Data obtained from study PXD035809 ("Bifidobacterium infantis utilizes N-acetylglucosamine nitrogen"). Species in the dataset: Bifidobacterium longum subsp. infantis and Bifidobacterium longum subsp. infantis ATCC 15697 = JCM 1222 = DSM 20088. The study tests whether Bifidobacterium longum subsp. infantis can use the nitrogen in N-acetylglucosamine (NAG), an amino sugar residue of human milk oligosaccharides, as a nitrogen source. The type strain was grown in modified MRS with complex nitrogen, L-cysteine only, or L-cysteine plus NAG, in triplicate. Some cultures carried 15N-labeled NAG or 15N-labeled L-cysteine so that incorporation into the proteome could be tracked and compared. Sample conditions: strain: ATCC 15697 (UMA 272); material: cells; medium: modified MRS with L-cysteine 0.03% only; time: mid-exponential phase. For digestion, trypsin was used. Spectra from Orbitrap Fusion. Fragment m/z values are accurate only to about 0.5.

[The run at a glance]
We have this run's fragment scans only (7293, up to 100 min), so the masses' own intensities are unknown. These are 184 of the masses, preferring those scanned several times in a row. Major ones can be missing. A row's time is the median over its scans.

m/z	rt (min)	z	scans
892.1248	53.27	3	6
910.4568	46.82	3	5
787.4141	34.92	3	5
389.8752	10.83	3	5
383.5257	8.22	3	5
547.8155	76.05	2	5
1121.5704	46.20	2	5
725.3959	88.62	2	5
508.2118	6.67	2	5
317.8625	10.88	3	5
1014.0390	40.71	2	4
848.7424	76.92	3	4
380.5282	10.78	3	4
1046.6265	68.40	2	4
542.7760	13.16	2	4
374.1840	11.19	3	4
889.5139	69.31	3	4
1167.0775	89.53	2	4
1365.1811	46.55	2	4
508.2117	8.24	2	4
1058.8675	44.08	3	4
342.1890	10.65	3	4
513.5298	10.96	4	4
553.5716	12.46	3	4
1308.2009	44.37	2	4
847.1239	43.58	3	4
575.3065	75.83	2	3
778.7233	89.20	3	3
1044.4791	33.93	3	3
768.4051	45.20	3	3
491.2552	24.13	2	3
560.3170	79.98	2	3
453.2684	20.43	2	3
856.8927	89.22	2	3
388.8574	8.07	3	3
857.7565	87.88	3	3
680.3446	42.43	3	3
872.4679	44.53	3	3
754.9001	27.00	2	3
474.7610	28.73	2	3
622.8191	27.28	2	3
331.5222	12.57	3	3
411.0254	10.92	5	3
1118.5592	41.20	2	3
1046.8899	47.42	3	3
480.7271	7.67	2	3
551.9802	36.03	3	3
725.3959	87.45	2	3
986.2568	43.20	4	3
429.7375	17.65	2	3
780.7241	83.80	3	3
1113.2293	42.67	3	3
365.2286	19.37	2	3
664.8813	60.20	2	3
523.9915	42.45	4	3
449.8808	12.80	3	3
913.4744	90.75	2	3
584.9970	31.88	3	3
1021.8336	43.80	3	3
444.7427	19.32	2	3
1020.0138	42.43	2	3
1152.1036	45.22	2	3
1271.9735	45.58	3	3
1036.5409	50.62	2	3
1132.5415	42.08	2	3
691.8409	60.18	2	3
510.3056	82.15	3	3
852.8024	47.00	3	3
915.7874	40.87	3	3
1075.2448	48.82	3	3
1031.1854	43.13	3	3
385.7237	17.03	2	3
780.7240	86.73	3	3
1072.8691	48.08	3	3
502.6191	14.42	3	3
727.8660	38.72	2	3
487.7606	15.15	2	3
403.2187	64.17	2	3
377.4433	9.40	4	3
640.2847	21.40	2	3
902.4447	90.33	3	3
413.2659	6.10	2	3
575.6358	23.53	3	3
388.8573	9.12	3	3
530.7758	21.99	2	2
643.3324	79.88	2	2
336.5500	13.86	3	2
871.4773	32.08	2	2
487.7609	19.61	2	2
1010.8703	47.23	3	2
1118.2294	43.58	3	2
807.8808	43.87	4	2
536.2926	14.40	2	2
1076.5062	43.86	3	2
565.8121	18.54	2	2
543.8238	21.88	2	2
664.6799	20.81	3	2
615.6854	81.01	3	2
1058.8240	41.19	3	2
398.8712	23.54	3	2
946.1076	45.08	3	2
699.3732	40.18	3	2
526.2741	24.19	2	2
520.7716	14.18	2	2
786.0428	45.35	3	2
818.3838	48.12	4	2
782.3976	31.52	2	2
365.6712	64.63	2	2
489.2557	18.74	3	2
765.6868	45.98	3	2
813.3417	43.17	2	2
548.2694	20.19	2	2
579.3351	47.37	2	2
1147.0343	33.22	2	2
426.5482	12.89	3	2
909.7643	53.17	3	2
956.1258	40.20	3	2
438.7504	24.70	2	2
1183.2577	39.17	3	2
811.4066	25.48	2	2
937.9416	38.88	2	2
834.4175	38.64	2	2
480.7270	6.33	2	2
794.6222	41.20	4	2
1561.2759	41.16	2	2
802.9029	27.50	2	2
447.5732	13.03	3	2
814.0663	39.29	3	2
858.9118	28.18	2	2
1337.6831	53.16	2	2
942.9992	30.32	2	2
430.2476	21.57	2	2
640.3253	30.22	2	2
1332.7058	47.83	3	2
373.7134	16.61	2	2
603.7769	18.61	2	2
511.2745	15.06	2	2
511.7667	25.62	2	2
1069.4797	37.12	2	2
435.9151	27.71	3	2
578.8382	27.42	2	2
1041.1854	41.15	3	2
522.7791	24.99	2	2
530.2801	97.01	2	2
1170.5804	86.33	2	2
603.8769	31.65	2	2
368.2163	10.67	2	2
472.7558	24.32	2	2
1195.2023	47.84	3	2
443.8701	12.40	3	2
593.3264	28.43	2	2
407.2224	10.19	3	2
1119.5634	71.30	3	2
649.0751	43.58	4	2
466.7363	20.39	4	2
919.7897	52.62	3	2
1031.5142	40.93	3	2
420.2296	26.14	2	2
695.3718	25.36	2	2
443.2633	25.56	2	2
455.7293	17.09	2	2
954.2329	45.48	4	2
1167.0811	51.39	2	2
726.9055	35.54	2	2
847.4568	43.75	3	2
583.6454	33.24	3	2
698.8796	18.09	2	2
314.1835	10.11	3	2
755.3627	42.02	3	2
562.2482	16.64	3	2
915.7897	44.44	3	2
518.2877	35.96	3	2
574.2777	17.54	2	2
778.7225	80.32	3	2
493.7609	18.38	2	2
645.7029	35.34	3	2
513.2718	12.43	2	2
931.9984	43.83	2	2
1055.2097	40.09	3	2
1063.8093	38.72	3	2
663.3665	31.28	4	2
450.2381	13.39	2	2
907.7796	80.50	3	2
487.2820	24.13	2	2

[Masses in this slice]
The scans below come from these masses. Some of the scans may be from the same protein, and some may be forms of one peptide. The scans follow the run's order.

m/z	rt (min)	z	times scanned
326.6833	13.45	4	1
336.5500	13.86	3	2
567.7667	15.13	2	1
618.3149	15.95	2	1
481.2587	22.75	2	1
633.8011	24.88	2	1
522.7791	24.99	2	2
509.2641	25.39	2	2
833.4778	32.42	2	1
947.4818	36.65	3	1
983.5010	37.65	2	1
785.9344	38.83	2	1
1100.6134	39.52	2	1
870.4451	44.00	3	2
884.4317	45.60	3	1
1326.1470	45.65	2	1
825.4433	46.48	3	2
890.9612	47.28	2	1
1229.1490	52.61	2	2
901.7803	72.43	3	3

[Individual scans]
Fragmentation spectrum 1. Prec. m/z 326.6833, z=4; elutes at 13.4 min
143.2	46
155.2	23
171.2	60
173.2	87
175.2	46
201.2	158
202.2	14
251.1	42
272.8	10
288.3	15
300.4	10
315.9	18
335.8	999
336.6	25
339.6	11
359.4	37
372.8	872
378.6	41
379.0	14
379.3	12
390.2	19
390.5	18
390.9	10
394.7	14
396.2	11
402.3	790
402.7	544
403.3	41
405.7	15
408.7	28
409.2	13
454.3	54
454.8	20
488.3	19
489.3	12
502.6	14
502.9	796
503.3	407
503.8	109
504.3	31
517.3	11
What each peak is: y1 +R = 175.2, y3 +AI = 359.4, y8++ = 454.3, y9++ +P = 502.9, y9+++ = 335.8, y11+++ +AE = 402.3, b2 +VA = 171.2, b8++ = 408.7, a2 = 143.2
Proposed peptides:
#1 VAEPPKGHEAIR	0.99
Protein: Bifunctional purine biosynthesis protein PurH (purH, Q8G6B1)

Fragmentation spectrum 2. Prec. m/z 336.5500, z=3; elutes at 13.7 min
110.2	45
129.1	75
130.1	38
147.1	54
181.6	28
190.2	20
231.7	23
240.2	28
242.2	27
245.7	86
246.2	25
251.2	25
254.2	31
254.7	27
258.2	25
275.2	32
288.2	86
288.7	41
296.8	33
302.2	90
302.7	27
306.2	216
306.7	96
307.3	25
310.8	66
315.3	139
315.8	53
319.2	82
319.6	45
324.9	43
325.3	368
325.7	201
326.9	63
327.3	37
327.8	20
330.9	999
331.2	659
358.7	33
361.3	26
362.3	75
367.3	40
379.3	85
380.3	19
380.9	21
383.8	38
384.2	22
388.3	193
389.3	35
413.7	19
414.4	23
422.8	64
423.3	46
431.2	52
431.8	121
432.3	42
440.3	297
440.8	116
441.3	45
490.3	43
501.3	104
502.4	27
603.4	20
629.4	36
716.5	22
What each peak is: y1 +K = 147.1, y2 +Q = 275.2, y3 +L = 388.3, y4 +L = 501.3, y5 +Q = 629.4, y5++ = 315.3, y6++ +H = 383.8, y7++ +L = 440.3, b2 +KL = 242.2, b3 +H = 379.3, b3-H2O = 361.3, b7++ or y7-NH3++ = 431.8, prec-H2O+++ = 330.9, Imm-H = 110.2, b3 M+1 = 380.3, y3 M+1 = 389.3, y4 M+1 = 502.4
Proposed peptides:
#1 KLHQLLQK	0.99
Protein: Large ribosomal subunit protein bL35 (rpmI, B7GQC3)

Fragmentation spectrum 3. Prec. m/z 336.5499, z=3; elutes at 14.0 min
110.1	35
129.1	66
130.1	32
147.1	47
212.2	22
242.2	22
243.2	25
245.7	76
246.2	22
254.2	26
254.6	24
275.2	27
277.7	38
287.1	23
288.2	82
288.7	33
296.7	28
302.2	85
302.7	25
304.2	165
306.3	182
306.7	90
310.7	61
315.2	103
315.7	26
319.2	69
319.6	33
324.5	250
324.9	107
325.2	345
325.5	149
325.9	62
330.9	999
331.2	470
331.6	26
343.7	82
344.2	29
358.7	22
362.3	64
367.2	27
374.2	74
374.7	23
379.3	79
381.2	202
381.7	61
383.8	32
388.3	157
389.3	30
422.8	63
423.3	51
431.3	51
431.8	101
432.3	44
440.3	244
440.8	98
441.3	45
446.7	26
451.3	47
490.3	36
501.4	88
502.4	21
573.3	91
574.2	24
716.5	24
Same precursor as scan 2 and at about the same time. The peaks in common include scan 2's b2, b3, y1, y2, y3, y4, y5++ and y7++.
What each peak is: y1 +K = 147.1, y2 +Q = 275.2, y3 +L = 388.3, y4 +L = 501.4, y5++ +Q = 315.2, y7++ +LH = 440.3, b2 +KL = 242.2, b3 +H = 379.3, b5-NH3++ or b5-H2O++ = 302.2, prec-H2O+++ = 330.9, Imm-H = 110.1, y3 M+1 = 389.3, y4 M+1 = 502.4
Proposed peptides:
#1 KLHQLLQK	0.99
Protein: Large ribosomal subunit protein bL35 (rpmI, B7GQC3)

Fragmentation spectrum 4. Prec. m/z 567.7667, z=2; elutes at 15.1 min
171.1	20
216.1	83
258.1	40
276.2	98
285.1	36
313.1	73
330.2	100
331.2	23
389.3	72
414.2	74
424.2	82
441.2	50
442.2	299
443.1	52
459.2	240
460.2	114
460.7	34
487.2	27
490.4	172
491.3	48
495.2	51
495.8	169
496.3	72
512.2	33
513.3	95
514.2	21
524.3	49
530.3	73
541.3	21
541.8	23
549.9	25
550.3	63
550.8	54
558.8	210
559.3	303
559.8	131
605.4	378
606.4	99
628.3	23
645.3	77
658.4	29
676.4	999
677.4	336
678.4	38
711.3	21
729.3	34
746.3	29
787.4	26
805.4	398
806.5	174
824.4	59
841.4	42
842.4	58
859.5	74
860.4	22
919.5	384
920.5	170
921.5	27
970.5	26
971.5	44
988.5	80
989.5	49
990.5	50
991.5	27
What each peak is: y2 +EK = 276.2, y3 +I = 389.3, y4 +T = 490.4, y5 +D = 605.4, y6 +A = 676.4, y7 +E = 805.4, y8 +N = 919.5, y9 +A = 990.5, y9++ = 495.8, y10++ +G = 524.3, b3 +SGA = 216.1, b4 +N = 330.2, b5 +E = 459.2, b6 +A = 530.3, b7 +D = 645.3, b8 +T = 746.3, b9 +I = 859.5, b10 +E = 988.5, y2-H2O = 258.1, y6-H2O = 658.4, y7-H2O = 787.4, b4-NH3 = 313.1, b5-H2O = 441.2, b5-NH3 = 442.2, b6-H2O = 512.2, b6-NH3 = 513.3, b7-NH3 = 628.3, b8-NH3 = 729.3, b9-H2O = 841.4, b9-NH3 = 842.4, b10-H2O = 970.5, b10-NH3 = 971.5, prec-H2O++ = 558.8, b5-NH3 M+1 = 443.1, y4 M+1 = 491.3, b6-NH3 M+1 = 514.2, y5 M+1 = 606.4, y6 M+1 = 677.4, y7 M+1 = 806.5, b9 M+1 = 860.4, y8 M+1 = 920.5, b10 M+1 = 989.5, y9 M+1 = 991.5
Proposed peptides:
#1 SGANEADTIEK	0.99
Protein: Bifunctional purine biosynthesis protein PurH (purH, Q8G6B1)

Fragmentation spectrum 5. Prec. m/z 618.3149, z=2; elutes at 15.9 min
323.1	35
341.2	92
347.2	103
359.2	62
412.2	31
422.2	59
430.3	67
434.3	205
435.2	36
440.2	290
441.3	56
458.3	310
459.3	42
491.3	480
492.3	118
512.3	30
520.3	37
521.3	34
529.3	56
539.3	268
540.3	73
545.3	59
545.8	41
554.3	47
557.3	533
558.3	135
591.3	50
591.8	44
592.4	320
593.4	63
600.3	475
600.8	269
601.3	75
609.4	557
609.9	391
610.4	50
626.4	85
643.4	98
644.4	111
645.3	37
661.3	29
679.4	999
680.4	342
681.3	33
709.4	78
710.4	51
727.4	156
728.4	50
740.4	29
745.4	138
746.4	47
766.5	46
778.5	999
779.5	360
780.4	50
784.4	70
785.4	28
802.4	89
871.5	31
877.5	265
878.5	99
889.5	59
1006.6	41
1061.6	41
What each peak is: y3 +TAR = 347.2, y4 +S = 434.3, y5 +G = 491.3, y6 +T = 592.4, y7 +S = 679.4, y8 +V = 778.5, y9 +V = 877.5, y10 +E = 1006.6, b4 = 359.2, b5 +V = 458.3, b6 +V = 557.3, b7 +S = 644.4, b8 +T = 745.4, b9 +G = 802.4, b10 +S = 889.5, b12 +TA = 1061.6, y7-H2O = 661.3, b4-H2O = 341.2, b5-H2O = 440.2, b6-H2O = 539.3, b7-H2O = 626.4, b8-H2O = 727.4, b9-H2O = 784.4, b10-H2O = 871.5, a5 = 430.3, a6 = 529.3, prec-H2O++ = 609.4, y4 M+1 = 435.2, b5 M+1 = 459.3, y5 M+1 = 492.3, b6-H2O M+1 = 540.3, b6 M+1 = 558.3, y6 M+1 = 593.4, b7 M+1 = 645.3, y7 M+1 = 680.4, b8-H2O M+1 = 728.4, b8 M+1 = 746.4, y8 M+1 = 779.5, b9-H2O M+1 = 785.4, y9 M+1 = 878.5
Proposed peptides:
#1 AGTEVVSTGSTAR	0.99
Protein: a variant or close relative of Bifunctional purine biosynthesis protein PurH (purH, Q8G6B1)

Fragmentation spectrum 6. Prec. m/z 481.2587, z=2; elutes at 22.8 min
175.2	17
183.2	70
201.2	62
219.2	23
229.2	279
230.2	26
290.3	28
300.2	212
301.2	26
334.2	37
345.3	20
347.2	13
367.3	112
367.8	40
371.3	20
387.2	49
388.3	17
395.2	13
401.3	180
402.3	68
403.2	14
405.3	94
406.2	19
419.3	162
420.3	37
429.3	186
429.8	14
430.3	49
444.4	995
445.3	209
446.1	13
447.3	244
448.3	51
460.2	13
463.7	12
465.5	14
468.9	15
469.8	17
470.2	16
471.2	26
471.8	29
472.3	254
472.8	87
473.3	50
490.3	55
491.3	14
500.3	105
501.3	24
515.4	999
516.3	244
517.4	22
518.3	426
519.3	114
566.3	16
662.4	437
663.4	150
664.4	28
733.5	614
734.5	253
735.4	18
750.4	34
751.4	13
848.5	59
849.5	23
What each peak is: y1 +R = 175.2, y3 +TA = 347.2, y4 +P = 444.4, y5 +A = 515.4, y6 +F = 662.4, y7 +A = 733.5, y7++ = 367.3, y8 +D = 848.5, b2 +LD = 229.2, b3 +A = 300.2, b4 +F = 447.3, b5 +A = 518.3, b4-H2O = 429.3, b5-H2O = 500.3, a2 = 201.2, a4 = 419.3, a5 = 490.3, prec-H2O++ = 472.3, y4 M+1 = 445.3, b4 M+1 = 448.3, b5-H2O M+1 = 501.3, y5 M+1 = 516.3, b5 M+1 = 519.3, y6 M+1 = 663.4, y7 M+1 = 734.5, y8 M+1 = 849.5
Proposed peptides:
#1 LDAFAPTAR	0.99
Protein: Acetolactate synthase (Blon_0399, B7GN14)

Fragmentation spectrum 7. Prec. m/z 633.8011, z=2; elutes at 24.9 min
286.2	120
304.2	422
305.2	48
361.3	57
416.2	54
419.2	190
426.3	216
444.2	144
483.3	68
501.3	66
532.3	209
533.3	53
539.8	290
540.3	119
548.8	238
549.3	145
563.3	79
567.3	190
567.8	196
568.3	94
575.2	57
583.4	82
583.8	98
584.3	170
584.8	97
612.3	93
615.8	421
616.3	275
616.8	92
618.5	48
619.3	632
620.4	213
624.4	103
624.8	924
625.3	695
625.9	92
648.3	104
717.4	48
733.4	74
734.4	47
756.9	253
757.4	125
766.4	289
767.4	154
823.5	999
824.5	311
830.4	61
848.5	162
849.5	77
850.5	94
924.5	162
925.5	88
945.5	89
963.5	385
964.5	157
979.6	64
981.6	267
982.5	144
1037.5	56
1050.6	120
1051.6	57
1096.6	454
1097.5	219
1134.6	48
What each peak is: y2 +ER = 304.2, y3 +D = 419.2, y4 +L = 532.3, y5 +S = 619.3, y6 +F = 766.4, y7 +G = 823.5, y8 +T = 924.5, y9 +G = 981.6, y10 +D = 1096.6, y10++ = 548.8, y11++ +A = 584.3, b3 +VAD = 286.2, b5 +GT = 444.2, b6 +G = 501.3, b7 +F = 648.3, b9 +SL = 848.5, b10 +D = 963.5, b5-H2O = 426.3, b6-H2O = 483.3, b8-H2O = 717.4, b9-H2O = 830.4, b10-H2O = 945.5, a5 = 416.2, prec-H2O++ = 624.8, y4 M+1 = 533.3, y5 M+1 = 620.4, y6 M+1 = 767.4, y7 M+1 = 824.5, b9 M+1 = 849.5, y8 M+1 = 925.5, b10 M+1 = 964.5, y9 M+1 = 982.5, y10 M+1 = 1097.5
Proposed peptides:
#1 VADGTGFSLDER	0.99
Protein: Bifunctional purine biosynthesis protein PurH (purH, Q8G6B1)

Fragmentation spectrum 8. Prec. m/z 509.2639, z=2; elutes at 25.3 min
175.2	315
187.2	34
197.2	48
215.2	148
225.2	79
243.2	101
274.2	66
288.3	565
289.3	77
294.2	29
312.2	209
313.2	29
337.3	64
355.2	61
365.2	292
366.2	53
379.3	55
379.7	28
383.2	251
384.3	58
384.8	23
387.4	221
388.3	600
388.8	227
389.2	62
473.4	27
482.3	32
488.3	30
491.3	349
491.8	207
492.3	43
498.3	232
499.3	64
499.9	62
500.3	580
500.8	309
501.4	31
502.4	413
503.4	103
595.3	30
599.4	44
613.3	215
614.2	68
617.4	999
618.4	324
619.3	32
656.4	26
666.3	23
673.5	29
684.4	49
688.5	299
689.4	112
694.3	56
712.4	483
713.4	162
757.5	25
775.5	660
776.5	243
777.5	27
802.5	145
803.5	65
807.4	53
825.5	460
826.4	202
What each peak is: y1 +R = 175.2, y2 +L = 288.3, y3 +V = 387.4, y4 +D = 502.4, y5 +D = 617.4, y6 +A = 688.5, y7 +S = 775.5, y7++ = 388.3, b2 +EL = 243.2, y5-H2O = 599.4, y7-H2O = 757.5, b2-H2O = 225.2, b3-H2O = 312.2, b4-H2O = 383.2, b5-H2O = 498.3, b6-H2O = 613.3, b7-H2O = 712.4, b8-H2O = 825.5, a2 = 215.2, prec-H2O++ = 500.3, b4-H2O M+1 = 384.3, b5-H2O M+1 = 499.3, y4 M+1 = 503.4, b6-H2O M+1 = 614.2, y5 M+1 = 618.4, y6 M+1 = 689.4, b7-H2O M+1 = 713.4, y7 M+1 = 776.5, b8-H2O M+1 = 826.4
Proposed peptides:
#1 ELSADDVLR	0.99
Protein: Large ribosomal subunit protein bL35 (rpmI, B7GQC3)

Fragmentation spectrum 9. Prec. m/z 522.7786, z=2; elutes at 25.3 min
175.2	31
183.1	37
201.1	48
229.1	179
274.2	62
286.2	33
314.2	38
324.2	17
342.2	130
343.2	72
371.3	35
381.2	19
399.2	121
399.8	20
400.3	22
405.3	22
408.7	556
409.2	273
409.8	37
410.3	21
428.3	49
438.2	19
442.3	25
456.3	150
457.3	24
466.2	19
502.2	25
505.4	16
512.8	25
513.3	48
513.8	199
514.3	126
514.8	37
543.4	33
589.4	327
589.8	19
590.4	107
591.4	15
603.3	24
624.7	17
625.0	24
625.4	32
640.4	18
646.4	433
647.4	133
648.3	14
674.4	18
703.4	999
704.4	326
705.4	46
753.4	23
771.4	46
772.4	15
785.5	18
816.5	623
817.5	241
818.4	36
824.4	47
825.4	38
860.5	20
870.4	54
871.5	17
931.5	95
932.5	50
What each peak is: y1 +R = 175.2, y2 +V = 274.2, y3 +M = 405.3, y5 +PS = 589.4, y6 +G = 646.4, y7 +G = 703.4, y8 +I = 816.5, y8++ = 408.7, y9 +D = 931.5, b2 +ID = 229.1, b3 +I = 342.2, b4 +G = 399.2, b5 +G = 456.3, b7 +PS = 640.4, b8 +M = 771.4, b9 +V = 870.4, b4-H2O = 381.2, b5-H2O = 438.2, b8-H2O = 753.4, a2 = 201.1, a3 = 314.2, a4 = 371.3, a5 = 428.3, prec-H2O++ = 513.8, b5 M+1 = 457.3, y6 M+1 = 647.4, y7 M+1 = 704.4, b8 M+1 = 772.4, y8 M+1 = 817.5, b9 M+1 = 871.5, y9 M+1 = 932.5
Proposed peptides:
#1 IDIGGPSMVR	0.99
Protein: Bifunctional purine biosynthesis protein PurH (purH, Q8G6B1)

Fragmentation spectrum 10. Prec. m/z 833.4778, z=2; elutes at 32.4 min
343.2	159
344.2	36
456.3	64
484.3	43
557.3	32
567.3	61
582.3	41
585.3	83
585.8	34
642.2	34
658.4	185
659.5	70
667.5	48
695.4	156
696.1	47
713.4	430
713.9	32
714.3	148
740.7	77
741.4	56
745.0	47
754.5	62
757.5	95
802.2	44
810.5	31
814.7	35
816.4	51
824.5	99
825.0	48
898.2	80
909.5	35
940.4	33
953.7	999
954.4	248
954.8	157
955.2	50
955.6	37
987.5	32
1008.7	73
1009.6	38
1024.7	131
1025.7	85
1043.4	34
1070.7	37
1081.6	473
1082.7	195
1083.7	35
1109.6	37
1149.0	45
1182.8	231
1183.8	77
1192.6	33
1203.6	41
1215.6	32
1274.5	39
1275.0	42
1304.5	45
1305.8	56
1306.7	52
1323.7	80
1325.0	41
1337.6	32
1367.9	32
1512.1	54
What each peak is: y3 +PAR = 343.2, y6 +TTL = 658.4, y7 +V = 757.5, y9 +PV = 953.7, y10 +A = 1024.7, y11 +G = 1081.6, y12 +T = 1182.8, y15++ +ADL = 741.4, b5 = 484.3, b6 +T = 585.3, b8 +GA = 713.4, b9 +P = 810.5, b10 +V = 909.5, b11 +V = 1008.7, b12 +T = 1109.6, b14 +TL = 1323.7, b6-H2O = 567.3, b8-H2O = 695.4, b13-H2O = 1192.6, b14-H2O = 1305.8, prec-H2O++ = 824.5, y6 M+1 = 659.5, b11 M+1 = 1009.6, y10 M+1 = 1025.7, y11 M+1 = 1082.7, y12 M+1 = 1183.8, b14-H2O M+1 = 1306.7
Proposed peptides:
#1 ALADLTGAPVVTTLPAR	0.99
Protein: Acetolactate synthase (Blon_0399, B7GN14)

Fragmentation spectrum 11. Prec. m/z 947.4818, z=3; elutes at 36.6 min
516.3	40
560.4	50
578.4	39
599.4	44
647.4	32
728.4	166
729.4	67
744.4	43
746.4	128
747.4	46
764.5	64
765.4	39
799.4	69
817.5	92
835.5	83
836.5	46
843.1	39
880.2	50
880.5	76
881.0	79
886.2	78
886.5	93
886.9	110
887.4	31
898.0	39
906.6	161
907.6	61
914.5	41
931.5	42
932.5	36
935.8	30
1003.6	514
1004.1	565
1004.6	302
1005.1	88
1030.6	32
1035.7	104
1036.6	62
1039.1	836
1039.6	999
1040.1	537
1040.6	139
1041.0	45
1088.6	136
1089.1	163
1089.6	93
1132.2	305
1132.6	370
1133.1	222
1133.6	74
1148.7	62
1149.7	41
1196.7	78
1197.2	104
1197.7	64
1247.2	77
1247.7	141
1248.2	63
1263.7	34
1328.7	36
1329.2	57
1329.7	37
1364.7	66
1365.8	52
What each peak is: y8 = 906.6, y9 +E = 1035.7, y10 +I = 1148.7, y11 +D = 1263.7, y12 +T = 1364.7, y16++ = 898.0, y18++ +NP = 1003.6, y19++ +A = 1039.1, y20++ +V = 1088.6, y21++ +S = 1132.2, y22++ +E = 1196.7, y23++ +T = 1247.2, y24++ +Y = 1328.7, y24+++ = 886.5, b5 = 578.4, b7 +SV = 764.5, b8 +A = 835.5, b5-H2O = 560.4, b6-H2O = 647.4, b7-H2O = 746.4, b8-H2O = 817.5, b9-H2O = 931.5, b7-H2O M+1 = 747.4, b7 M+1 = 765.4, b8 M+1 = 836.5, y8 M+1 = 907.6, y9 M+1 = 1036.6, y10 M+1 = 1149.7, y12 M+1 = 1365.8
Proposed peptides:
#1 AIYTESVANPSTEITDIEPLAELAHR	0.99
Protein: homocysteine desulfhydrase (Blon_0757, B7GPY1)

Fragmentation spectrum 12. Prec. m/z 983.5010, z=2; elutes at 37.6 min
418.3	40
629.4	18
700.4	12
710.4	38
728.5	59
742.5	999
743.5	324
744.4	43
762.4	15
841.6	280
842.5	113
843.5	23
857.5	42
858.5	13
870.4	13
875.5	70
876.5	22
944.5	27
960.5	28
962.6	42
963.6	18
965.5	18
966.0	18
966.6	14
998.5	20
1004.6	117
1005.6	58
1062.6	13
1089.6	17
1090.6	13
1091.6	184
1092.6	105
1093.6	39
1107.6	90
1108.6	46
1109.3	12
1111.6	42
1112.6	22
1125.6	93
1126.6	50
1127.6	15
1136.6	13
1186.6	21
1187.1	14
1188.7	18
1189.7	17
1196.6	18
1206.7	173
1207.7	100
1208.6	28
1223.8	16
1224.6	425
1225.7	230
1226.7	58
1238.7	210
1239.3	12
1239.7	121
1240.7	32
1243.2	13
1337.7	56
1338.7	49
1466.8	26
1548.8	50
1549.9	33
What each peak is: y4 = 418.3, y7 +PNI = 742.5, y8 +V = 841.6, y9 +Y = 1004.6, y10 +S = 1091.6, y11 +F = 1238.7, y12 +V = 1337.7, y13 +E = 1466.8, b6 = 629.4, b7 +V = 728.5, b8 +F = 875.5, b9 +S = 962.6, b10 +Y = 1125.6, b11 +V = 1224.6, b14 +PNI = 1548.8, b7-H2O = 710.4, b8-H2O = 857.5, b9-H2O = 944.5, b10-H2O = 1107.6, b11-H2O = 1206.7, y7 M+1 = 743.5, y8 M+1 = 842.5, b8-H2O M+1 = 858.5, b8 M+1 = 876.5, b9 M+1 = 963.6, y9 M+1 = 1005.6, y10 M+1 = 1092.6, b10 M+1 = 1126.6, b11-H2O M+1 = 1207.7, b11 M+1 = 1225.7, y12 M+1 = 1338.7
Proposed peptides:
#1 ILDGTEVFSYVPNIGDAR	0.99
Protein: homocysteine desulfhydrase (Blon_0757, B7GPY1)

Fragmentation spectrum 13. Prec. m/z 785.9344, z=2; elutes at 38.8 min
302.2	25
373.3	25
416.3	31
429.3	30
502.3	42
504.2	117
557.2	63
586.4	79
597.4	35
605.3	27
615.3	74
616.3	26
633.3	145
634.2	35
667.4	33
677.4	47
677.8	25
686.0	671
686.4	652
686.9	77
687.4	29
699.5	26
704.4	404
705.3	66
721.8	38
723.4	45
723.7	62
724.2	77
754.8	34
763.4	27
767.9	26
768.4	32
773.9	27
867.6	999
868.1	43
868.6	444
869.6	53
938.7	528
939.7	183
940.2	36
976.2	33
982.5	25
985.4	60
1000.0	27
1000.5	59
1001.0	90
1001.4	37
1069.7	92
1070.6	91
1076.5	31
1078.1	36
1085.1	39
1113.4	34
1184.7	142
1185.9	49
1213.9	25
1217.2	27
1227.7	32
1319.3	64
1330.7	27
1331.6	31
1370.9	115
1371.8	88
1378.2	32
What each peak is: y4 = 416.3, y6 +AV = 586.4, y7 +I = 699.5, y9 +PA = 867.6, y10 +A = 938.7, y11 +M = 1069.7, y12 +D = 1184.7, y13 +W = 1370.9, y13++ = 686.0, b4 = 502.3, b5 +M = 633.3, b6 +A = 704.4, b9 +PAI = 985.4, b5-H2O = 615.3, a5 = 605.3, b5-H2O M+1 = 616.3, b5 M+1 = 634.2, b6 M+1 = 705.3, y10 M+1 = 939.7, y12 M+1 = 1185.9, y13 M+1 = 1371.8
Proposed peptides:
#1 TVWDMAPAIAVAVVK	0.99
Protein: Bifunctional purine biosynthesis protein PurH (purH, Q8G6B1)

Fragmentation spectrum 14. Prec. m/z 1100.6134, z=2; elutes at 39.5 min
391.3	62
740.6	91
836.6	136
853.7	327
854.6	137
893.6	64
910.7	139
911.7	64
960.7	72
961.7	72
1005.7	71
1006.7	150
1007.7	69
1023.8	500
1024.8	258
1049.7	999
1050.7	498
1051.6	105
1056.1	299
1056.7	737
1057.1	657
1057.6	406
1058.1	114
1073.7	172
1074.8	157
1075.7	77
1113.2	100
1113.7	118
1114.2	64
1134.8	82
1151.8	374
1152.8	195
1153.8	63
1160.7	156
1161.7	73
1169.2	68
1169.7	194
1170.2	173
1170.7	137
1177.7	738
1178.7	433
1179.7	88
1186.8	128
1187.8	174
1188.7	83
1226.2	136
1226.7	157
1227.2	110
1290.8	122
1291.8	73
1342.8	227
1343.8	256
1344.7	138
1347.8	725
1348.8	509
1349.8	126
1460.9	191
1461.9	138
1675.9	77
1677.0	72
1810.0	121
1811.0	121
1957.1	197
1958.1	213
What each peak is: y3 +FPK = 391.3, y9 = 1049.7, y10 +Q = 1177.7, y11 +I = 1290.8, y12 +G = 1347.8, y13 +I = 1460.9, y15 +SQ = 1675.9, b7 = 740.6, b8 +I = 853.7, b9 +G = 910.7, b10 +I = 1023.8, b11 +Q = 1151.8, b17 = 1810.0, b18 +F = 1957.1, y10-NH3 = 1160.7, b8-NH3 = 836.6, b9-NH3 = 893.6, b10-H2O = 1005.7, b10-NH3 = 1006.7, b11-NH3 = 1134.8, b8 M+1 = 854.6, b9 M+1 = 911.7, b10-NH3 M+1 = 1007.7, b10 M+1 = 1024.8, y9 M+1 = 1050.7, b11 M+1 = 1152.8, y10-NH3 M+1 = 1161.7, y10 M+1 = 1178.7, y11 M+1 = 1291.8, y12 M+1 = 1348.8, y13 M+1 = 1461.9, y15 M+1 = 1677.0, b17 M+1 = 1811.0, b18 M+1 = 1958.1
Proposed peptides:
#1 NLALLSQIGIQPQQSAFFPK	0.90
Protein: ABC transporter related (Blon_0862, B7GQ82)

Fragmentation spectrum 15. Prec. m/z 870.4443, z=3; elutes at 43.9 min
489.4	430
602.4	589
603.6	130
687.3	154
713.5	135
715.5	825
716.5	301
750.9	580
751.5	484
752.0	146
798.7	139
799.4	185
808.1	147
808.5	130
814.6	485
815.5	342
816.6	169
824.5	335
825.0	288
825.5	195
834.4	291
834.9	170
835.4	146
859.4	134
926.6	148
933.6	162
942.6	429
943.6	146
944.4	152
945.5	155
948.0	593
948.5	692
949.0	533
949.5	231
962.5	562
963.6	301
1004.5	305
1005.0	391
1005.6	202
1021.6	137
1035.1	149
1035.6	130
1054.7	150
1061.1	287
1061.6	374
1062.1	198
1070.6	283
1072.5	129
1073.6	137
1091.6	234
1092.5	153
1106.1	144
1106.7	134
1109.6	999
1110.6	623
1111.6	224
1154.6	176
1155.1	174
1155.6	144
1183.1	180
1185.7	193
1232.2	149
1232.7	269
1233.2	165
What each peak is: y5 = 489.4, y6 +I = 602.4, y7 +L = 715.5, y8 +V = 814.6, y9 +Q = 942.6, y12 +DGA = 1185.7, y15++ +PFA = 750.9, y16++ +F = 824.5, y18++ +AF = 933.6, y23++ = 1155.1, b11 = 962.5, b12 +F = 1109.6, b18++ = 834.4, b20++ +QV = 948.0, b21++ +L = 1004.5, b26++ = 1232.2, b12-H2O = 1091.6, b22++ or y21-H2O++ = 1061.1, y6 M+1 = 603.6, y7 M+1 = 716.5, y9 M+1 = 943.6, b11 M+1 = 963.6, b12-H2O M+1 = 1092.5, b12 M+1 = 1110.6
Proposed peptides:
#1 ATGAVAASDAFFPFADGAQVLIDAGVK	0.90
Protein: Bifunctional purine biosynthesis protein PurH (purH, Q8G6B1)

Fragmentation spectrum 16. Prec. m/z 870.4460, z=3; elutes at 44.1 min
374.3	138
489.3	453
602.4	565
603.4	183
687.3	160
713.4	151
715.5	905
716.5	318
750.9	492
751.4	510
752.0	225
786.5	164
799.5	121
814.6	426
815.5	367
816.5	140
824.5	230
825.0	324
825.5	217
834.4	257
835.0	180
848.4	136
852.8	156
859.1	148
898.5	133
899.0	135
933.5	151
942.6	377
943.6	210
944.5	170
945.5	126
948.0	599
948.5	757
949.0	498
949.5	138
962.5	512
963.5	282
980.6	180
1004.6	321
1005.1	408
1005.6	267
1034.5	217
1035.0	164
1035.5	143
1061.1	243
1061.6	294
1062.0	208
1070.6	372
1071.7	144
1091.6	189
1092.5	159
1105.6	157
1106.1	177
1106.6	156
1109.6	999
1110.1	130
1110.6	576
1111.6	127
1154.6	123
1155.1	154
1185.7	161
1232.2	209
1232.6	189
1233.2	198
Same precursor as scan 15 and at about the same time. Recurring here: that scan's y7, y8, y9, y12, y15++, y16++, y18++ and y23++.
What each peak is: y4 = 374.3, y5 +D = 489.3, y6 +I = 602.4, y7 +L = 715.5, y8 +V = 814.6, y9 +Q = 942.6, y11 +GA = 1070.6, y12 +D = 1185.7, y15++ +PFA = 750.9, y16++ +F = 824.5, y18++ +AF = 933.5, y20++ +SD = 1034.5, y22++ +AA = 1105.6, y23++ +V = 1155.1, b11 = 962.5, b12 +F = 1109.6, b18++ = 834.4, b20++ +QV = 948.0, b21++ +L = 1004.6, b26++ = 1232.2, b12-H2O = 1091.6, b22++ or y21-H2O++ = 1061.1, y6 M+1 = 603.4, y7 M+1 = 716.5, y9 M+1 = 943.6, b11 M+1 = 963.5, y11 M+1 = 1071.7, b12-H2O M+1 = 1092.5
Proposed peptides:
#1 ATGAVAASDAFFPFADGAQVLIDAGVK	0.99
Protein: Bifunctional purine biosynthesis protein PurH (purH, Q8G6B1)

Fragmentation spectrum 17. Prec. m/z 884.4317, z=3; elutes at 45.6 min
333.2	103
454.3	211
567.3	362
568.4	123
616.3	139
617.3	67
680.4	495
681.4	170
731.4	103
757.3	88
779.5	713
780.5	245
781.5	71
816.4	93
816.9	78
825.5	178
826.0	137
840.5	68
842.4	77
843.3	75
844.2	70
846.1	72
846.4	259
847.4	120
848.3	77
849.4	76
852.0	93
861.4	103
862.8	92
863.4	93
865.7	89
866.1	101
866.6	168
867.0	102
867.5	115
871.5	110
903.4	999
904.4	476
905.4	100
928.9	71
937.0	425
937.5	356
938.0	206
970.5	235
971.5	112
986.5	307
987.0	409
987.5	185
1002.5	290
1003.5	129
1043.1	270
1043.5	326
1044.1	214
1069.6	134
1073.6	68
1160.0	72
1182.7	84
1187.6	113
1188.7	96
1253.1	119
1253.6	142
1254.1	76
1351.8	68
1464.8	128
What each peak is: y2 +WK = 333.2, y5 +PDA = 616.3, y6 +D = 731.4, y7 +D = 846.4, y8 +G = 903.4, y9 +V = 1002.5, y10 +A = 1073.6, y11 +N = 1187.6, y17++ = 937.0, y18++ +V = 986.5, y19++ +L = 1043.1, b5 = 454.3, b6 +L = 567.3, b7 +L = 680.4, b8 +V = 779.5, b13 = 1351.8, b14 +I = 1464.8, b16++ +NA = 825.5, b23++ = 1160.0, b24++ +W = 1253.1, b16-H2O++ = 816.4, b17-H2O++ = 866.1, b6 M+1 = 568.4, y5 M+1 = 617.3, b7 M+1 = 681.4, b8 M+1 = 780.5, y7 M+1 = 847.4, y8 M+1 = 904.4, y9 M+1 = 1003.5, y11 M+1 = 1188.7
Proposed peptides:
#1 (pyro)-QIDGGLLVQDTDLINAVGDDPDAWK	0.99
Protein: Bifunctional purine biosynthesis protein PurH (purH, Q8G6B1)

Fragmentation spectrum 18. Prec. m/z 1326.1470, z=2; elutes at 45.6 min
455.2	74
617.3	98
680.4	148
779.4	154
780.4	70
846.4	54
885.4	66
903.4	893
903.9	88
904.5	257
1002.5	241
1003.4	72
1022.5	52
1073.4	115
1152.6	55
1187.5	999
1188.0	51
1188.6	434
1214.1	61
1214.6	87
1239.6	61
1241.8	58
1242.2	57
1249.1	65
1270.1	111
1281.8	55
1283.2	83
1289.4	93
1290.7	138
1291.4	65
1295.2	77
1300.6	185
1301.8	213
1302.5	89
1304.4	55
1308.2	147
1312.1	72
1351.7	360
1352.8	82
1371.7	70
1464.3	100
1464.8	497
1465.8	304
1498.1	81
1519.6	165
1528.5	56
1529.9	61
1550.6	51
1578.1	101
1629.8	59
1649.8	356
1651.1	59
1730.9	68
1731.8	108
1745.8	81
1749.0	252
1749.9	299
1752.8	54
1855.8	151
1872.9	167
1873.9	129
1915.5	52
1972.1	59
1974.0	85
The same neutral mass as scan 17, at another charge and at about the same time. Shared peaks include scan 17's b8, b13, b14, y7, y8, y9, y10 and y11.
What each peak is: y7 = 846.4, y8 +G = 903.4, y9 +V = 1002.5, y10 +A = 1073.4, y11 +N = 1187.5, y12 +I = 1300.6, y15 +TDL = 1629.8, y17 +QD = 1872.9, y18 +V = 1972.1, y23++ = 1214.6, b7 = 680.4, b8 +V = 779.4, b10 +QD = 1022.5, b13 +TDL = 1351.7, b14 +I = 1464.8, b16 +NA = 1649.8, b17 +V = 1749.0, y8-H2O = 885.4, y17-NH3 = 1855.8, b17-H2O = 1730.9, b17-NH3 = 1731.8, b8 M+1 = 780.4, y9 M+1 = 1003.4, b13 M+1 = 1352.8, b14 M+1 = 1465.8, b17 M+1 = 1749.9, y17 M+1 = 1873.9
Proposed peptides:
#1 (pyro)-QIDGGLLVQDTDLINAVGDDPDAWK	0.90
Protein: Bifunctional purine biosynthesis protein PurH (purH, Q8G6B1)

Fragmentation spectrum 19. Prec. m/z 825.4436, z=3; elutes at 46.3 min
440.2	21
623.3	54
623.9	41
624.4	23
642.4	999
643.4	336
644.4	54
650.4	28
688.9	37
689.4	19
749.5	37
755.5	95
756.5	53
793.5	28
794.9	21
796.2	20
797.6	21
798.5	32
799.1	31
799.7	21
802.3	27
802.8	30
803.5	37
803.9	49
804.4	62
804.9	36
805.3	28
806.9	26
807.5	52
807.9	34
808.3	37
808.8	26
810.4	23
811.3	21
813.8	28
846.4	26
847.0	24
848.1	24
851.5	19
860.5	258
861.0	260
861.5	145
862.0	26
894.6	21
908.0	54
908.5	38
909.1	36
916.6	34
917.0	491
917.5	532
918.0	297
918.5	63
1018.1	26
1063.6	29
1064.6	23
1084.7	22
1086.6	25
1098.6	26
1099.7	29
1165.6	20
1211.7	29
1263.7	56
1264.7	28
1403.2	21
What each peak is: y5 = 642.4, y6 +I = 755.5, y9 +DDL = 1098.6, y10 +L = 1211.7, y19++ = 1018.1, b4 = 440.2, b6 +PI = 650.4, b7 +V = 749.5, b11 = 1063.6, b13 +TV = 1263.7, b14++ +L = 688.9, b17++ +DDL = 860.5, b18++ +I = 917.0, b21++ +PEI = 1086.6, y5 M+1 = 643.4, y6 M+1 = 756.5, b11 M+1 = 1064.6, b13 M+1 = 1264.7
Proposed peptides:
#1 QPDVPIVGDAATVLDDLIPEIQR	0.90
Protein: Acetolactate synthase (Blon_0399, B7GN14)

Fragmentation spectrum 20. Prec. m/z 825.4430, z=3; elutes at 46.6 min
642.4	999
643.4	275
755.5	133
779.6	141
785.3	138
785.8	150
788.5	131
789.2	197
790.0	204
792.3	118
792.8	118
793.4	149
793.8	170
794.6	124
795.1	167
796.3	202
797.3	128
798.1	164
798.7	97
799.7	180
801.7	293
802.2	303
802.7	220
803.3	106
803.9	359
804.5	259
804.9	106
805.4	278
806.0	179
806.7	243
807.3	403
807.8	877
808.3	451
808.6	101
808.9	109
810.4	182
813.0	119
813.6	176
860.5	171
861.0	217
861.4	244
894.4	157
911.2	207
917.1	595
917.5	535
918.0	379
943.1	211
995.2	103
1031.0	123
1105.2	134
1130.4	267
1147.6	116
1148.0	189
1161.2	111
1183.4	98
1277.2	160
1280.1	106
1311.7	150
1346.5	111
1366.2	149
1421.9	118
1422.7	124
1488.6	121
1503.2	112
The same precursor as scan 19 and at about the same time. The peaks in common include that scan's b17++, b18++, y5 and y6.
What each peak is: y5 = 642.4, y6 +I = 755.5, b16++ = 803.9, b17++ +L = 860.5, b18++ +I = 917.1, b8-H2O = 788.5, y5 M+1 = 643.4
Proposed peptides:
#1 QPDVPIVGDAATVLDDLIPEIQR	0.60
Protein: Acetolactate synthase (Blon_0399, B7GN14), if the peptide is right

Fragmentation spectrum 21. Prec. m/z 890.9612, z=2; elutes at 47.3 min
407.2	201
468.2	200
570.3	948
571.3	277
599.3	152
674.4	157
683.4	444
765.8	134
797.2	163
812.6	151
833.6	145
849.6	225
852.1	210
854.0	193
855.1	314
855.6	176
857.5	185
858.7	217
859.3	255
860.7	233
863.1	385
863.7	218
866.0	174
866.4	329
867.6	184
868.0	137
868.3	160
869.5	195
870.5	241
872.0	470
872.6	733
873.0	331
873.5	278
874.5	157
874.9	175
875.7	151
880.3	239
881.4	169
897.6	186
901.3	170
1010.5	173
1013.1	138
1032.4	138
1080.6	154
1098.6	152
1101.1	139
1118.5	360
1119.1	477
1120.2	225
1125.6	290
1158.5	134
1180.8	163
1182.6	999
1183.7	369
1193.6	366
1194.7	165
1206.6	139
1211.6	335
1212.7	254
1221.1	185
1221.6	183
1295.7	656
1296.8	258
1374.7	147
What each peak is: y3 +MTR = 407.2, y4 +Y = 570.3, y5 +L = 683.4, y7 +DV = 897.6, y8 +L = 1010.5, y9 +D = 1125.6, y10 +G = 1182.6, y11 +I = 1295.7, y15++ = 833.6, b6 = 599.3, b11 = 1098.6, b12 +L = 1211.6, b13 +Y = 1374.7, b5-H2O = 468.2, b9-H2O = 866.4, b11-H2O = 1080.6, b12-H2O = 1193.6, b9-H2O M+1 = 867.6, y10 M+1 = 1183.7, b12-H2O M+1 = 1194.7, b12 M+1 = 1212.7, y11 M+1 = 1296.8
Proposed peptides:
#1 DLASVIGDLDVLYMTR	0.99
Protein: Aspartate carbamoyltransferase catalytic subunit (pyrB, B7GRV4)

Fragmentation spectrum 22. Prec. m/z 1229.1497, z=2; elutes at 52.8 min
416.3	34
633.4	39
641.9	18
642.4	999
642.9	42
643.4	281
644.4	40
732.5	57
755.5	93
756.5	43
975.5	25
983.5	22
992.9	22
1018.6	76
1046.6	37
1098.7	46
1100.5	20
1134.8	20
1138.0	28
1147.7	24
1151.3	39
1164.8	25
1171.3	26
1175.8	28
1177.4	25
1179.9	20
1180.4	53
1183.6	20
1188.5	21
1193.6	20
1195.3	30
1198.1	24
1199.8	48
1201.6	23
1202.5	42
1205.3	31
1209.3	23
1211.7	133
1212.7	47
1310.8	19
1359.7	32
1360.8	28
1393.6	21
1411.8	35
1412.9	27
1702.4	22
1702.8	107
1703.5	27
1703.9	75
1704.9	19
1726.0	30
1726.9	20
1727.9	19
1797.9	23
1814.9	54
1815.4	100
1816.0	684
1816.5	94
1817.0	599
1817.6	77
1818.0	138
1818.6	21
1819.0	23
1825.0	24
Against scan 19, the neutral mass is about 17.02 Da lighter. Recurring here: that scan's y5, y6, y9 and y10. Moved by the same mass: that scan's b6 to 633.4, b7 to 732.5, b11 to 1046.6.
What each peak is: y3 +IQR = 416.3, y5 +PE = 642.4, y6 +I = 755.5, y8 +DL = 983.5, y9 +D = 1098.7, y10 +L = 1211.7, y12 +TV = 1411.8, y16 = 1726.0, y17 +V = 1825.0, b6 = 633.4, b7 +V = 732.5, b10 +GDA = 975.5, b11 +A = 1046.6, b12 +T = 1147.7, b14 +VL = 1359.7, b17 +DDL = 1702.8, b18 +I = 1816.0, b18-H2O = 1797.9, y6 M+1 = 756.5, y10 M+1 = 1212.7, b14 M+1 = 1360.8, y12 M+1 = 1412.9, y16 M+1 = 1726.9
Proposed peptides:
#1 (pyro)-QPDVPIVGDAATVLDDLIPEIQR	0.99
Protein: Acetolactate synthase (Blon_0399, B7GN14)

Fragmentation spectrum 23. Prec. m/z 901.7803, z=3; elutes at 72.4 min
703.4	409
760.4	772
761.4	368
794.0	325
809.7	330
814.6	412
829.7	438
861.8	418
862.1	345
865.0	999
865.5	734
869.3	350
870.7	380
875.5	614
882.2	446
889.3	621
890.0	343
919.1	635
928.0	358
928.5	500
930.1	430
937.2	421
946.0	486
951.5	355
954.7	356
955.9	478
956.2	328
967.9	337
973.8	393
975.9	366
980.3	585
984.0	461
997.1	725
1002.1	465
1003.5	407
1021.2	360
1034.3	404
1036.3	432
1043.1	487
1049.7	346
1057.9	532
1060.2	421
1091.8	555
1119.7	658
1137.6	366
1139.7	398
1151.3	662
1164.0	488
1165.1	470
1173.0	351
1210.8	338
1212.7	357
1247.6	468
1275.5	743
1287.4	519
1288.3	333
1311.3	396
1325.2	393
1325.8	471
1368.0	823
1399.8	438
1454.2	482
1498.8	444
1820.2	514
What each peak is: no assignments
Proposed peptides: not identified

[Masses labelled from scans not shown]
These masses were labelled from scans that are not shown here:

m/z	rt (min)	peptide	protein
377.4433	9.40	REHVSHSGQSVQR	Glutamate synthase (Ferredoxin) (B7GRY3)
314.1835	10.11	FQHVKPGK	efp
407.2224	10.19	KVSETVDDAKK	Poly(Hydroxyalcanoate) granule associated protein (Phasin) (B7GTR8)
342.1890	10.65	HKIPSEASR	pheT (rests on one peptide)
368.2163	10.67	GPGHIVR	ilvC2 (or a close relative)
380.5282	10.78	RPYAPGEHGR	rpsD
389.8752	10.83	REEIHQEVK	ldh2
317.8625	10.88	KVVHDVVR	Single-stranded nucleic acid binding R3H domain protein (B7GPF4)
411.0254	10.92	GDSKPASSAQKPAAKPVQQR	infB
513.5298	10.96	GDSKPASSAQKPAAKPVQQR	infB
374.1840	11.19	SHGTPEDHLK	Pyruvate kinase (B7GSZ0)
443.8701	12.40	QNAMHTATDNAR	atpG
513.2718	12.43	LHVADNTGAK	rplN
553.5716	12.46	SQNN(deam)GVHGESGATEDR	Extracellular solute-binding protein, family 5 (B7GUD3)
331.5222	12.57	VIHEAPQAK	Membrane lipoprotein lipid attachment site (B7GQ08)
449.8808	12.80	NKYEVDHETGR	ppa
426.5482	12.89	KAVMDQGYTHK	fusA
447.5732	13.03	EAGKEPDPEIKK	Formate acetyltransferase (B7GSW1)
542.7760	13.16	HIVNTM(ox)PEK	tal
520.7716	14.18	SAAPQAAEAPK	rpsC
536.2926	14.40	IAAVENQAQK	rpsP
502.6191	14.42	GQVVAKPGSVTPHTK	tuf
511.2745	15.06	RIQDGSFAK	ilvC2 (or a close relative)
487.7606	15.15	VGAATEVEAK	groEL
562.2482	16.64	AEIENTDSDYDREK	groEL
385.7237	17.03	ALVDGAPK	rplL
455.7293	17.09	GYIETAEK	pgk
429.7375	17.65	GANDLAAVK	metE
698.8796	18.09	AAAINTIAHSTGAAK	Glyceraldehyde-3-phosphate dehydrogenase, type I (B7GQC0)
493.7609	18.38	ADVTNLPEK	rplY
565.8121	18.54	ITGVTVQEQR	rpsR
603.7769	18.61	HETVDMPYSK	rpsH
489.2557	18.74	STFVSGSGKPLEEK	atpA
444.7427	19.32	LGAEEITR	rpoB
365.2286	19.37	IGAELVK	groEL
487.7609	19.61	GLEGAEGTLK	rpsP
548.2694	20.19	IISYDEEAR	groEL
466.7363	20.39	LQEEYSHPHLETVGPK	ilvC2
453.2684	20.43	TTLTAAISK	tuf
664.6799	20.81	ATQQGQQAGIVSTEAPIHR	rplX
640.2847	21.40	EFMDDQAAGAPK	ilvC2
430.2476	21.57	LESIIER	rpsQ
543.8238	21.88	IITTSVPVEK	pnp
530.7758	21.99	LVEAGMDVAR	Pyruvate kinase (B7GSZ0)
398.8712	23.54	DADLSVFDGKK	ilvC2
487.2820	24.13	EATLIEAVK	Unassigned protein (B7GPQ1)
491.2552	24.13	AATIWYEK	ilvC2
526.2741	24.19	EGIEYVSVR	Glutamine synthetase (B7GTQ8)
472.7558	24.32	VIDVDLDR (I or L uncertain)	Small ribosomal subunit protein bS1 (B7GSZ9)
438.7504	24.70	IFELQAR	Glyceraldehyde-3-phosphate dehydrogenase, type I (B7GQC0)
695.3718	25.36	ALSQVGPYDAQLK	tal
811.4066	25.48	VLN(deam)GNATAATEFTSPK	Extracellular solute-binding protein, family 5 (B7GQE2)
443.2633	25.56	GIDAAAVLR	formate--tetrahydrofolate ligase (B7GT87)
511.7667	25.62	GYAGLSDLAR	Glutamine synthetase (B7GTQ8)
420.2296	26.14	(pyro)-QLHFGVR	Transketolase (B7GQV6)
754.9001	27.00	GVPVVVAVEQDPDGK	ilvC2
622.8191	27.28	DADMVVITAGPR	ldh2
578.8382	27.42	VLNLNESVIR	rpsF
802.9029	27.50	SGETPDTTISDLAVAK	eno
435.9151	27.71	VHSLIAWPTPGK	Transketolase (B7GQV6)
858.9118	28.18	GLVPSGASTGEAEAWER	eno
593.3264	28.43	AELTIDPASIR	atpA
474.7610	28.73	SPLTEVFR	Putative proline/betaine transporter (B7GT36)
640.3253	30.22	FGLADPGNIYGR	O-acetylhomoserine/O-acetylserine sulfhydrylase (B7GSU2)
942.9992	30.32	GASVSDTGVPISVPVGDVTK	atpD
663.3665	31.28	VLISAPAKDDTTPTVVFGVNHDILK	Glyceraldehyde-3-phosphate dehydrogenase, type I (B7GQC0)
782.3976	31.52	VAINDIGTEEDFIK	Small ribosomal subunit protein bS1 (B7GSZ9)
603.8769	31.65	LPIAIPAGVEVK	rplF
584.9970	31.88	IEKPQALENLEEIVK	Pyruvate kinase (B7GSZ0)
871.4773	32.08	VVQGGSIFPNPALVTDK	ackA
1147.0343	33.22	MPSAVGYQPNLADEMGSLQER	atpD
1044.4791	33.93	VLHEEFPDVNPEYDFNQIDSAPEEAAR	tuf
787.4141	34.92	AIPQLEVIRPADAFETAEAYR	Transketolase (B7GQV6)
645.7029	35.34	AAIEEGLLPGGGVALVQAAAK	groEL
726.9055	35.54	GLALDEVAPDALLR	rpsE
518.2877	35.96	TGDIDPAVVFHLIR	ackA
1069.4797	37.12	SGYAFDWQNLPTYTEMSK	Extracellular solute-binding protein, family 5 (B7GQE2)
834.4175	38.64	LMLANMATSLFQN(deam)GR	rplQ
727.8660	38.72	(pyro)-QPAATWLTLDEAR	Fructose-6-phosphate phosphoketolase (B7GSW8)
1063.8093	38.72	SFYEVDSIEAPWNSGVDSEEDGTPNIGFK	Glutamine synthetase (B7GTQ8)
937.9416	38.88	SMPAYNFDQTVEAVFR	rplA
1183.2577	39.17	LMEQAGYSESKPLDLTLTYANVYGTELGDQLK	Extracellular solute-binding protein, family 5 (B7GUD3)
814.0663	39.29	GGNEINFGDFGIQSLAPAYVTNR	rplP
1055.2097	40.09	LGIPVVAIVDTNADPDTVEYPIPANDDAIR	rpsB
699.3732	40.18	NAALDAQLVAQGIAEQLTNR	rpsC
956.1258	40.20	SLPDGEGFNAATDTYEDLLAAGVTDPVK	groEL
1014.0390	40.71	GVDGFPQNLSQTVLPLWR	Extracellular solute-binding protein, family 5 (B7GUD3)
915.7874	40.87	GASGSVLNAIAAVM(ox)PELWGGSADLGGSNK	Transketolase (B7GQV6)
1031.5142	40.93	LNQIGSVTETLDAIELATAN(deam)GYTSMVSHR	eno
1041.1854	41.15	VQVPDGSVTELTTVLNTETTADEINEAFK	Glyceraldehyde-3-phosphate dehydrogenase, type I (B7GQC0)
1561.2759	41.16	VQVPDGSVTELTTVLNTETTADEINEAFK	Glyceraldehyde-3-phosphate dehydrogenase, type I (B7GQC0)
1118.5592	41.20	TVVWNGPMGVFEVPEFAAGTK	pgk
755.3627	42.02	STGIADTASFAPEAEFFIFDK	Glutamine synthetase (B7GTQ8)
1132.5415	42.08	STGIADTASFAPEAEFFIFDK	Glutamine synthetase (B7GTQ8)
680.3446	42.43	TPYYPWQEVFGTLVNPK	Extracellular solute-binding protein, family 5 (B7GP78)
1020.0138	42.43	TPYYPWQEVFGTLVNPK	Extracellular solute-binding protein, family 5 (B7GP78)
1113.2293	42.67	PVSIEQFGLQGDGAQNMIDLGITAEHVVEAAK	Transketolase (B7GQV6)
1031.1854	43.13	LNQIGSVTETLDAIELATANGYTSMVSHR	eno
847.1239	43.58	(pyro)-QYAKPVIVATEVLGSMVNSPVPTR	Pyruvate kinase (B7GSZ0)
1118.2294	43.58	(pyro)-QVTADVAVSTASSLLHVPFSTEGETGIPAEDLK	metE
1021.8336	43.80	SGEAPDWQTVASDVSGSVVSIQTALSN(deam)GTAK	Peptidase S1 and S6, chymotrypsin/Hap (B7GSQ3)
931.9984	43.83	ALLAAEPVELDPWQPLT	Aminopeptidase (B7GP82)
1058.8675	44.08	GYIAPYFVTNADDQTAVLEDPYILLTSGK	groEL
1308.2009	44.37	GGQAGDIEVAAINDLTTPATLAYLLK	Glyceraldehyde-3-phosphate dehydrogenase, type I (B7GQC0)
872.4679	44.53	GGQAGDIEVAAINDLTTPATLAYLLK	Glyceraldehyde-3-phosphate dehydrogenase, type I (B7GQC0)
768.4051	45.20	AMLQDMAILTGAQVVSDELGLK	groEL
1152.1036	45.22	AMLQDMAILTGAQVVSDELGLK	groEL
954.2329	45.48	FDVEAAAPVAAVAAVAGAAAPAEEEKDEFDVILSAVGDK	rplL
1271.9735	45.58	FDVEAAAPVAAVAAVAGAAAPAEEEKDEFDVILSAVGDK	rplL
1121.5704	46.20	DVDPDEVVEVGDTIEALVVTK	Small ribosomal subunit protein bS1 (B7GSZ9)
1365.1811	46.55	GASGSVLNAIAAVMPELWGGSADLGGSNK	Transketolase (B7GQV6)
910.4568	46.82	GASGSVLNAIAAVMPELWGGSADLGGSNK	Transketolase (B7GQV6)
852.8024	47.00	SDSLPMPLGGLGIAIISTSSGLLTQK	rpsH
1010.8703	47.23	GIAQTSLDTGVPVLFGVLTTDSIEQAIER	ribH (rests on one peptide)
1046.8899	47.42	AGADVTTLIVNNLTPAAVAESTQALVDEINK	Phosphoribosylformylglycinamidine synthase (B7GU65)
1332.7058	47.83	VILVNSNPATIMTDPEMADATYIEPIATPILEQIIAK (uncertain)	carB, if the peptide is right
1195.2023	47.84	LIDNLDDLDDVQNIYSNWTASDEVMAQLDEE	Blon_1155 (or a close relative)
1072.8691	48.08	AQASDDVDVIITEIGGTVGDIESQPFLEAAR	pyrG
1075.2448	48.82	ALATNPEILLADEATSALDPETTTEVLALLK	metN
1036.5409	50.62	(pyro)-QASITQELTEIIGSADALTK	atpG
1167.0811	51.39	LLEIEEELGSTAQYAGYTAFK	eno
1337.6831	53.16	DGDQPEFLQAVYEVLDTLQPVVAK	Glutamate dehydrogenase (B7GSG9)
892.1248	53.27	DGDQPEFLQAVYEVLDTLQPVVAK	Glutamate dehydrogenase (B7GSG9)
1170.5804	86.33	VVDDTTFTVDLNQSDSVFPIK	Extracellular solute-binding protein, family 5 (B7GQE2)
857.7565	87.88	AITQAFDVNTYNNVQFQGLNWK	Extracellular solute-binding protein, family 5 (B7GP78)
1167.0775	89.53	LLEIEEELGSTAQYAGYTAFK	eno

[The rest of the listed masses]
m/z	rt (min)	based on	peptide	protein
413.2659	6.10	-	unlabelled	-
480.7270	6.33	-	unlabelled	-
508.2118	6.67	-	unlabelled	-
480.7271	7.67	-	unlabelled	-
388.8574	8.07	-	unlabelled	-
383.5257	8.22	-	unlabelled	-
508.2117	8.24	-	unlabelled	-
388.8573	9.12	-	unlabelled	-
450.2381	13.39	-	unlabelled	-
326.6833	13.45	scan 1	VAEPPKGHEAIR	purH
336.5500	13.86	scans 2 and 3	KLHQLLQK	rpmI
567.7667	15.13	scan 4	SGANEADTIEK	purH
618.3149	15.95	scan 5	AGTEVVSTGSTAR	a variant or close relative of purH
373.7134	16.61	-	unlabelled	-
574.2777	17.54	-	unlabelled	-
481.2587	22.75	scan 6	LDAFAPTAR	Acetolactate synthase (B7GN14)
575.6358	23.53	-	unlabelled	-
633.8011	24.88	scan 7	VADGTGFSLDER	purH
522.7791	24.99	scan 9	IDIGGPSMVR	purH
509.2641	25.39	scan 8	ELSADDVLR	rpmI
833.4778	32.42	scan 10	ALADLTGAPVVTTLPAR	Acetolactate synthase (B7GN14)
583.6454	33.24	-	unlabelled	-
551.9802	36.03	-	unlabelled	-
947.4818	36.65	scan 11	AIYTESVANPSTEITDIEPLAELAHR	homocysteine desulfhydrase (B7GPY1)
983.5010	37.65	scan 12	ILDGTEVFSYVPNIGDAR	homocysteine desulfhydrase (B7GPY1)
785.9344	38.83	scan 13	TVWDMAPAIAVAVVK	purH
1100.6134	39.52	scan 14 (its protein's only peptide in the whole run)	NLALLSQIGIQPQQSAFFPK	ABC transporter related (B7GQ82) (rests on one peptide)
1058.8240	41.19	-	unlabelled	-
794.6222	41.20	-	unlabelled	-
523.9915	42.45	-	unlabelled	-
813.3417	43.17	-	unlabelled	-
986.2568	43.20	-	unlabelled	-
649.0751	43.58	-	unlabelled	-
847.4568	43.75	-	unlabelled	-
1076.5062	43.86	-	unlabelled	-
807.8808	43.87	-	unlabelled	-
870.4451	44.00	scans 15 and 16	ATGAVAASDAFFPFADGAQVLIDAGVK	purH
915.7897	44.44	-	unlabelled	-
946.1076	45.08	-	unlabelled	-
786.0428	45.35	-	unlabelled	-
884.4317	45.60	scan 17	(pyro)-QIDGGLLVQDTDLINAVGDDPDAWK	purH
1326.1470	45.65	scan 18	(pyro)-QIDGGLLVQDTDLINAVGDDPDAWK	purH
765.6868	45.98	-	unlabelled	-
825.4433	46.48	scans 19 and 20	QPDVPIVGDAATVLDDLIPEIQR	Acetolactate synthase (B7GN14)
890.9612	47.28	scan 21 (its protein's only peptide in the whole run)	DLASVIGDLDVLYMTR	pyrB (rests on one peptide)
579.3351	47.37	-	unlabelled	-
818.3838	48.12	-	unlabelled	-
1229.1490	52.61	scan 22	(pyro)-QPDVPIVGDAATVLDDLIPEIQR	Acetolactate synthase (B7GN14)
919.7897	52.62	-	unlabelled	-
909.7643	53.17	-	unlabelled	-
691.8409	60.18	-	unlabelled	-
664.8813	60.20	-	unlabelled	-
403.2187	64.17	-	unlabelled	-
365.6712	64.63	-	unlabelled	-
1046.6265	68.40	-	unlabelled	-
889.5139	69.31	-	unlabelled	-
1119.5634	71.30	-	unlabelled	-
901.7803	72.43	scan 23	unlabelled	-
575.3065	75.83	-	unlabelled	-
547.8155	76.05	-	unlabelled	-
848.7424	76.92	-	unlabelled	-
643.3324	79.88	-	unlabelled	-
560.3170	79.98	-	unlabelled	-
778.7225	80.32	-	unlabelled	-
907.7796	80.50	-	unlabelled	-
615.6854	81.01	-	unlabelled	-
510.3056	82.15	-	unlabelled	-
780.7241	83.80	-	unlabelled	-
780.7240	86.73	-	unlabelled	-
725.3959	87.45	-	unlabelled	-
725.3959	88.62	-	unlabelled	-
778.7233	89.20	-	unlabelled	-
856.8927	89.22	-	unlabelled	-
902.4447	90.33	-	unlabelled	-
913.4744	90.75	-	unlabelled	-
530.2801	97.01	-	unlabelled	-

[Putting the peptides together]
- Scans 1, 4, 5, 7, 9, 13, 15, 16, 17 and 18: 8 peptides of Bifunctional purine biosynthesis protein PurH (purH, Q8G6B1) or of its close relatives.
- Scans 2, 3 and 8: 2 peptides of Large ribosomal subunit protein bL35 (rpmI, B7GQC3). These scans cover residues 43-51 and 57-64 of its 64 residues.
- Scans 6, 10, 19 and 22: 3 peptides of Acetolactate synthase (Blon_0399, B7GN14). These scans cover residues 253-269, 316-324 and 340-362 of its 643 residues. Scan 20 may belong here too.
- Scans 11 and 12: 2 peptides of homocysteine desulfhydrase (Blon_0757, B7GPY1). These scans cover residues 149-174 and 361-378 of its 431 residues.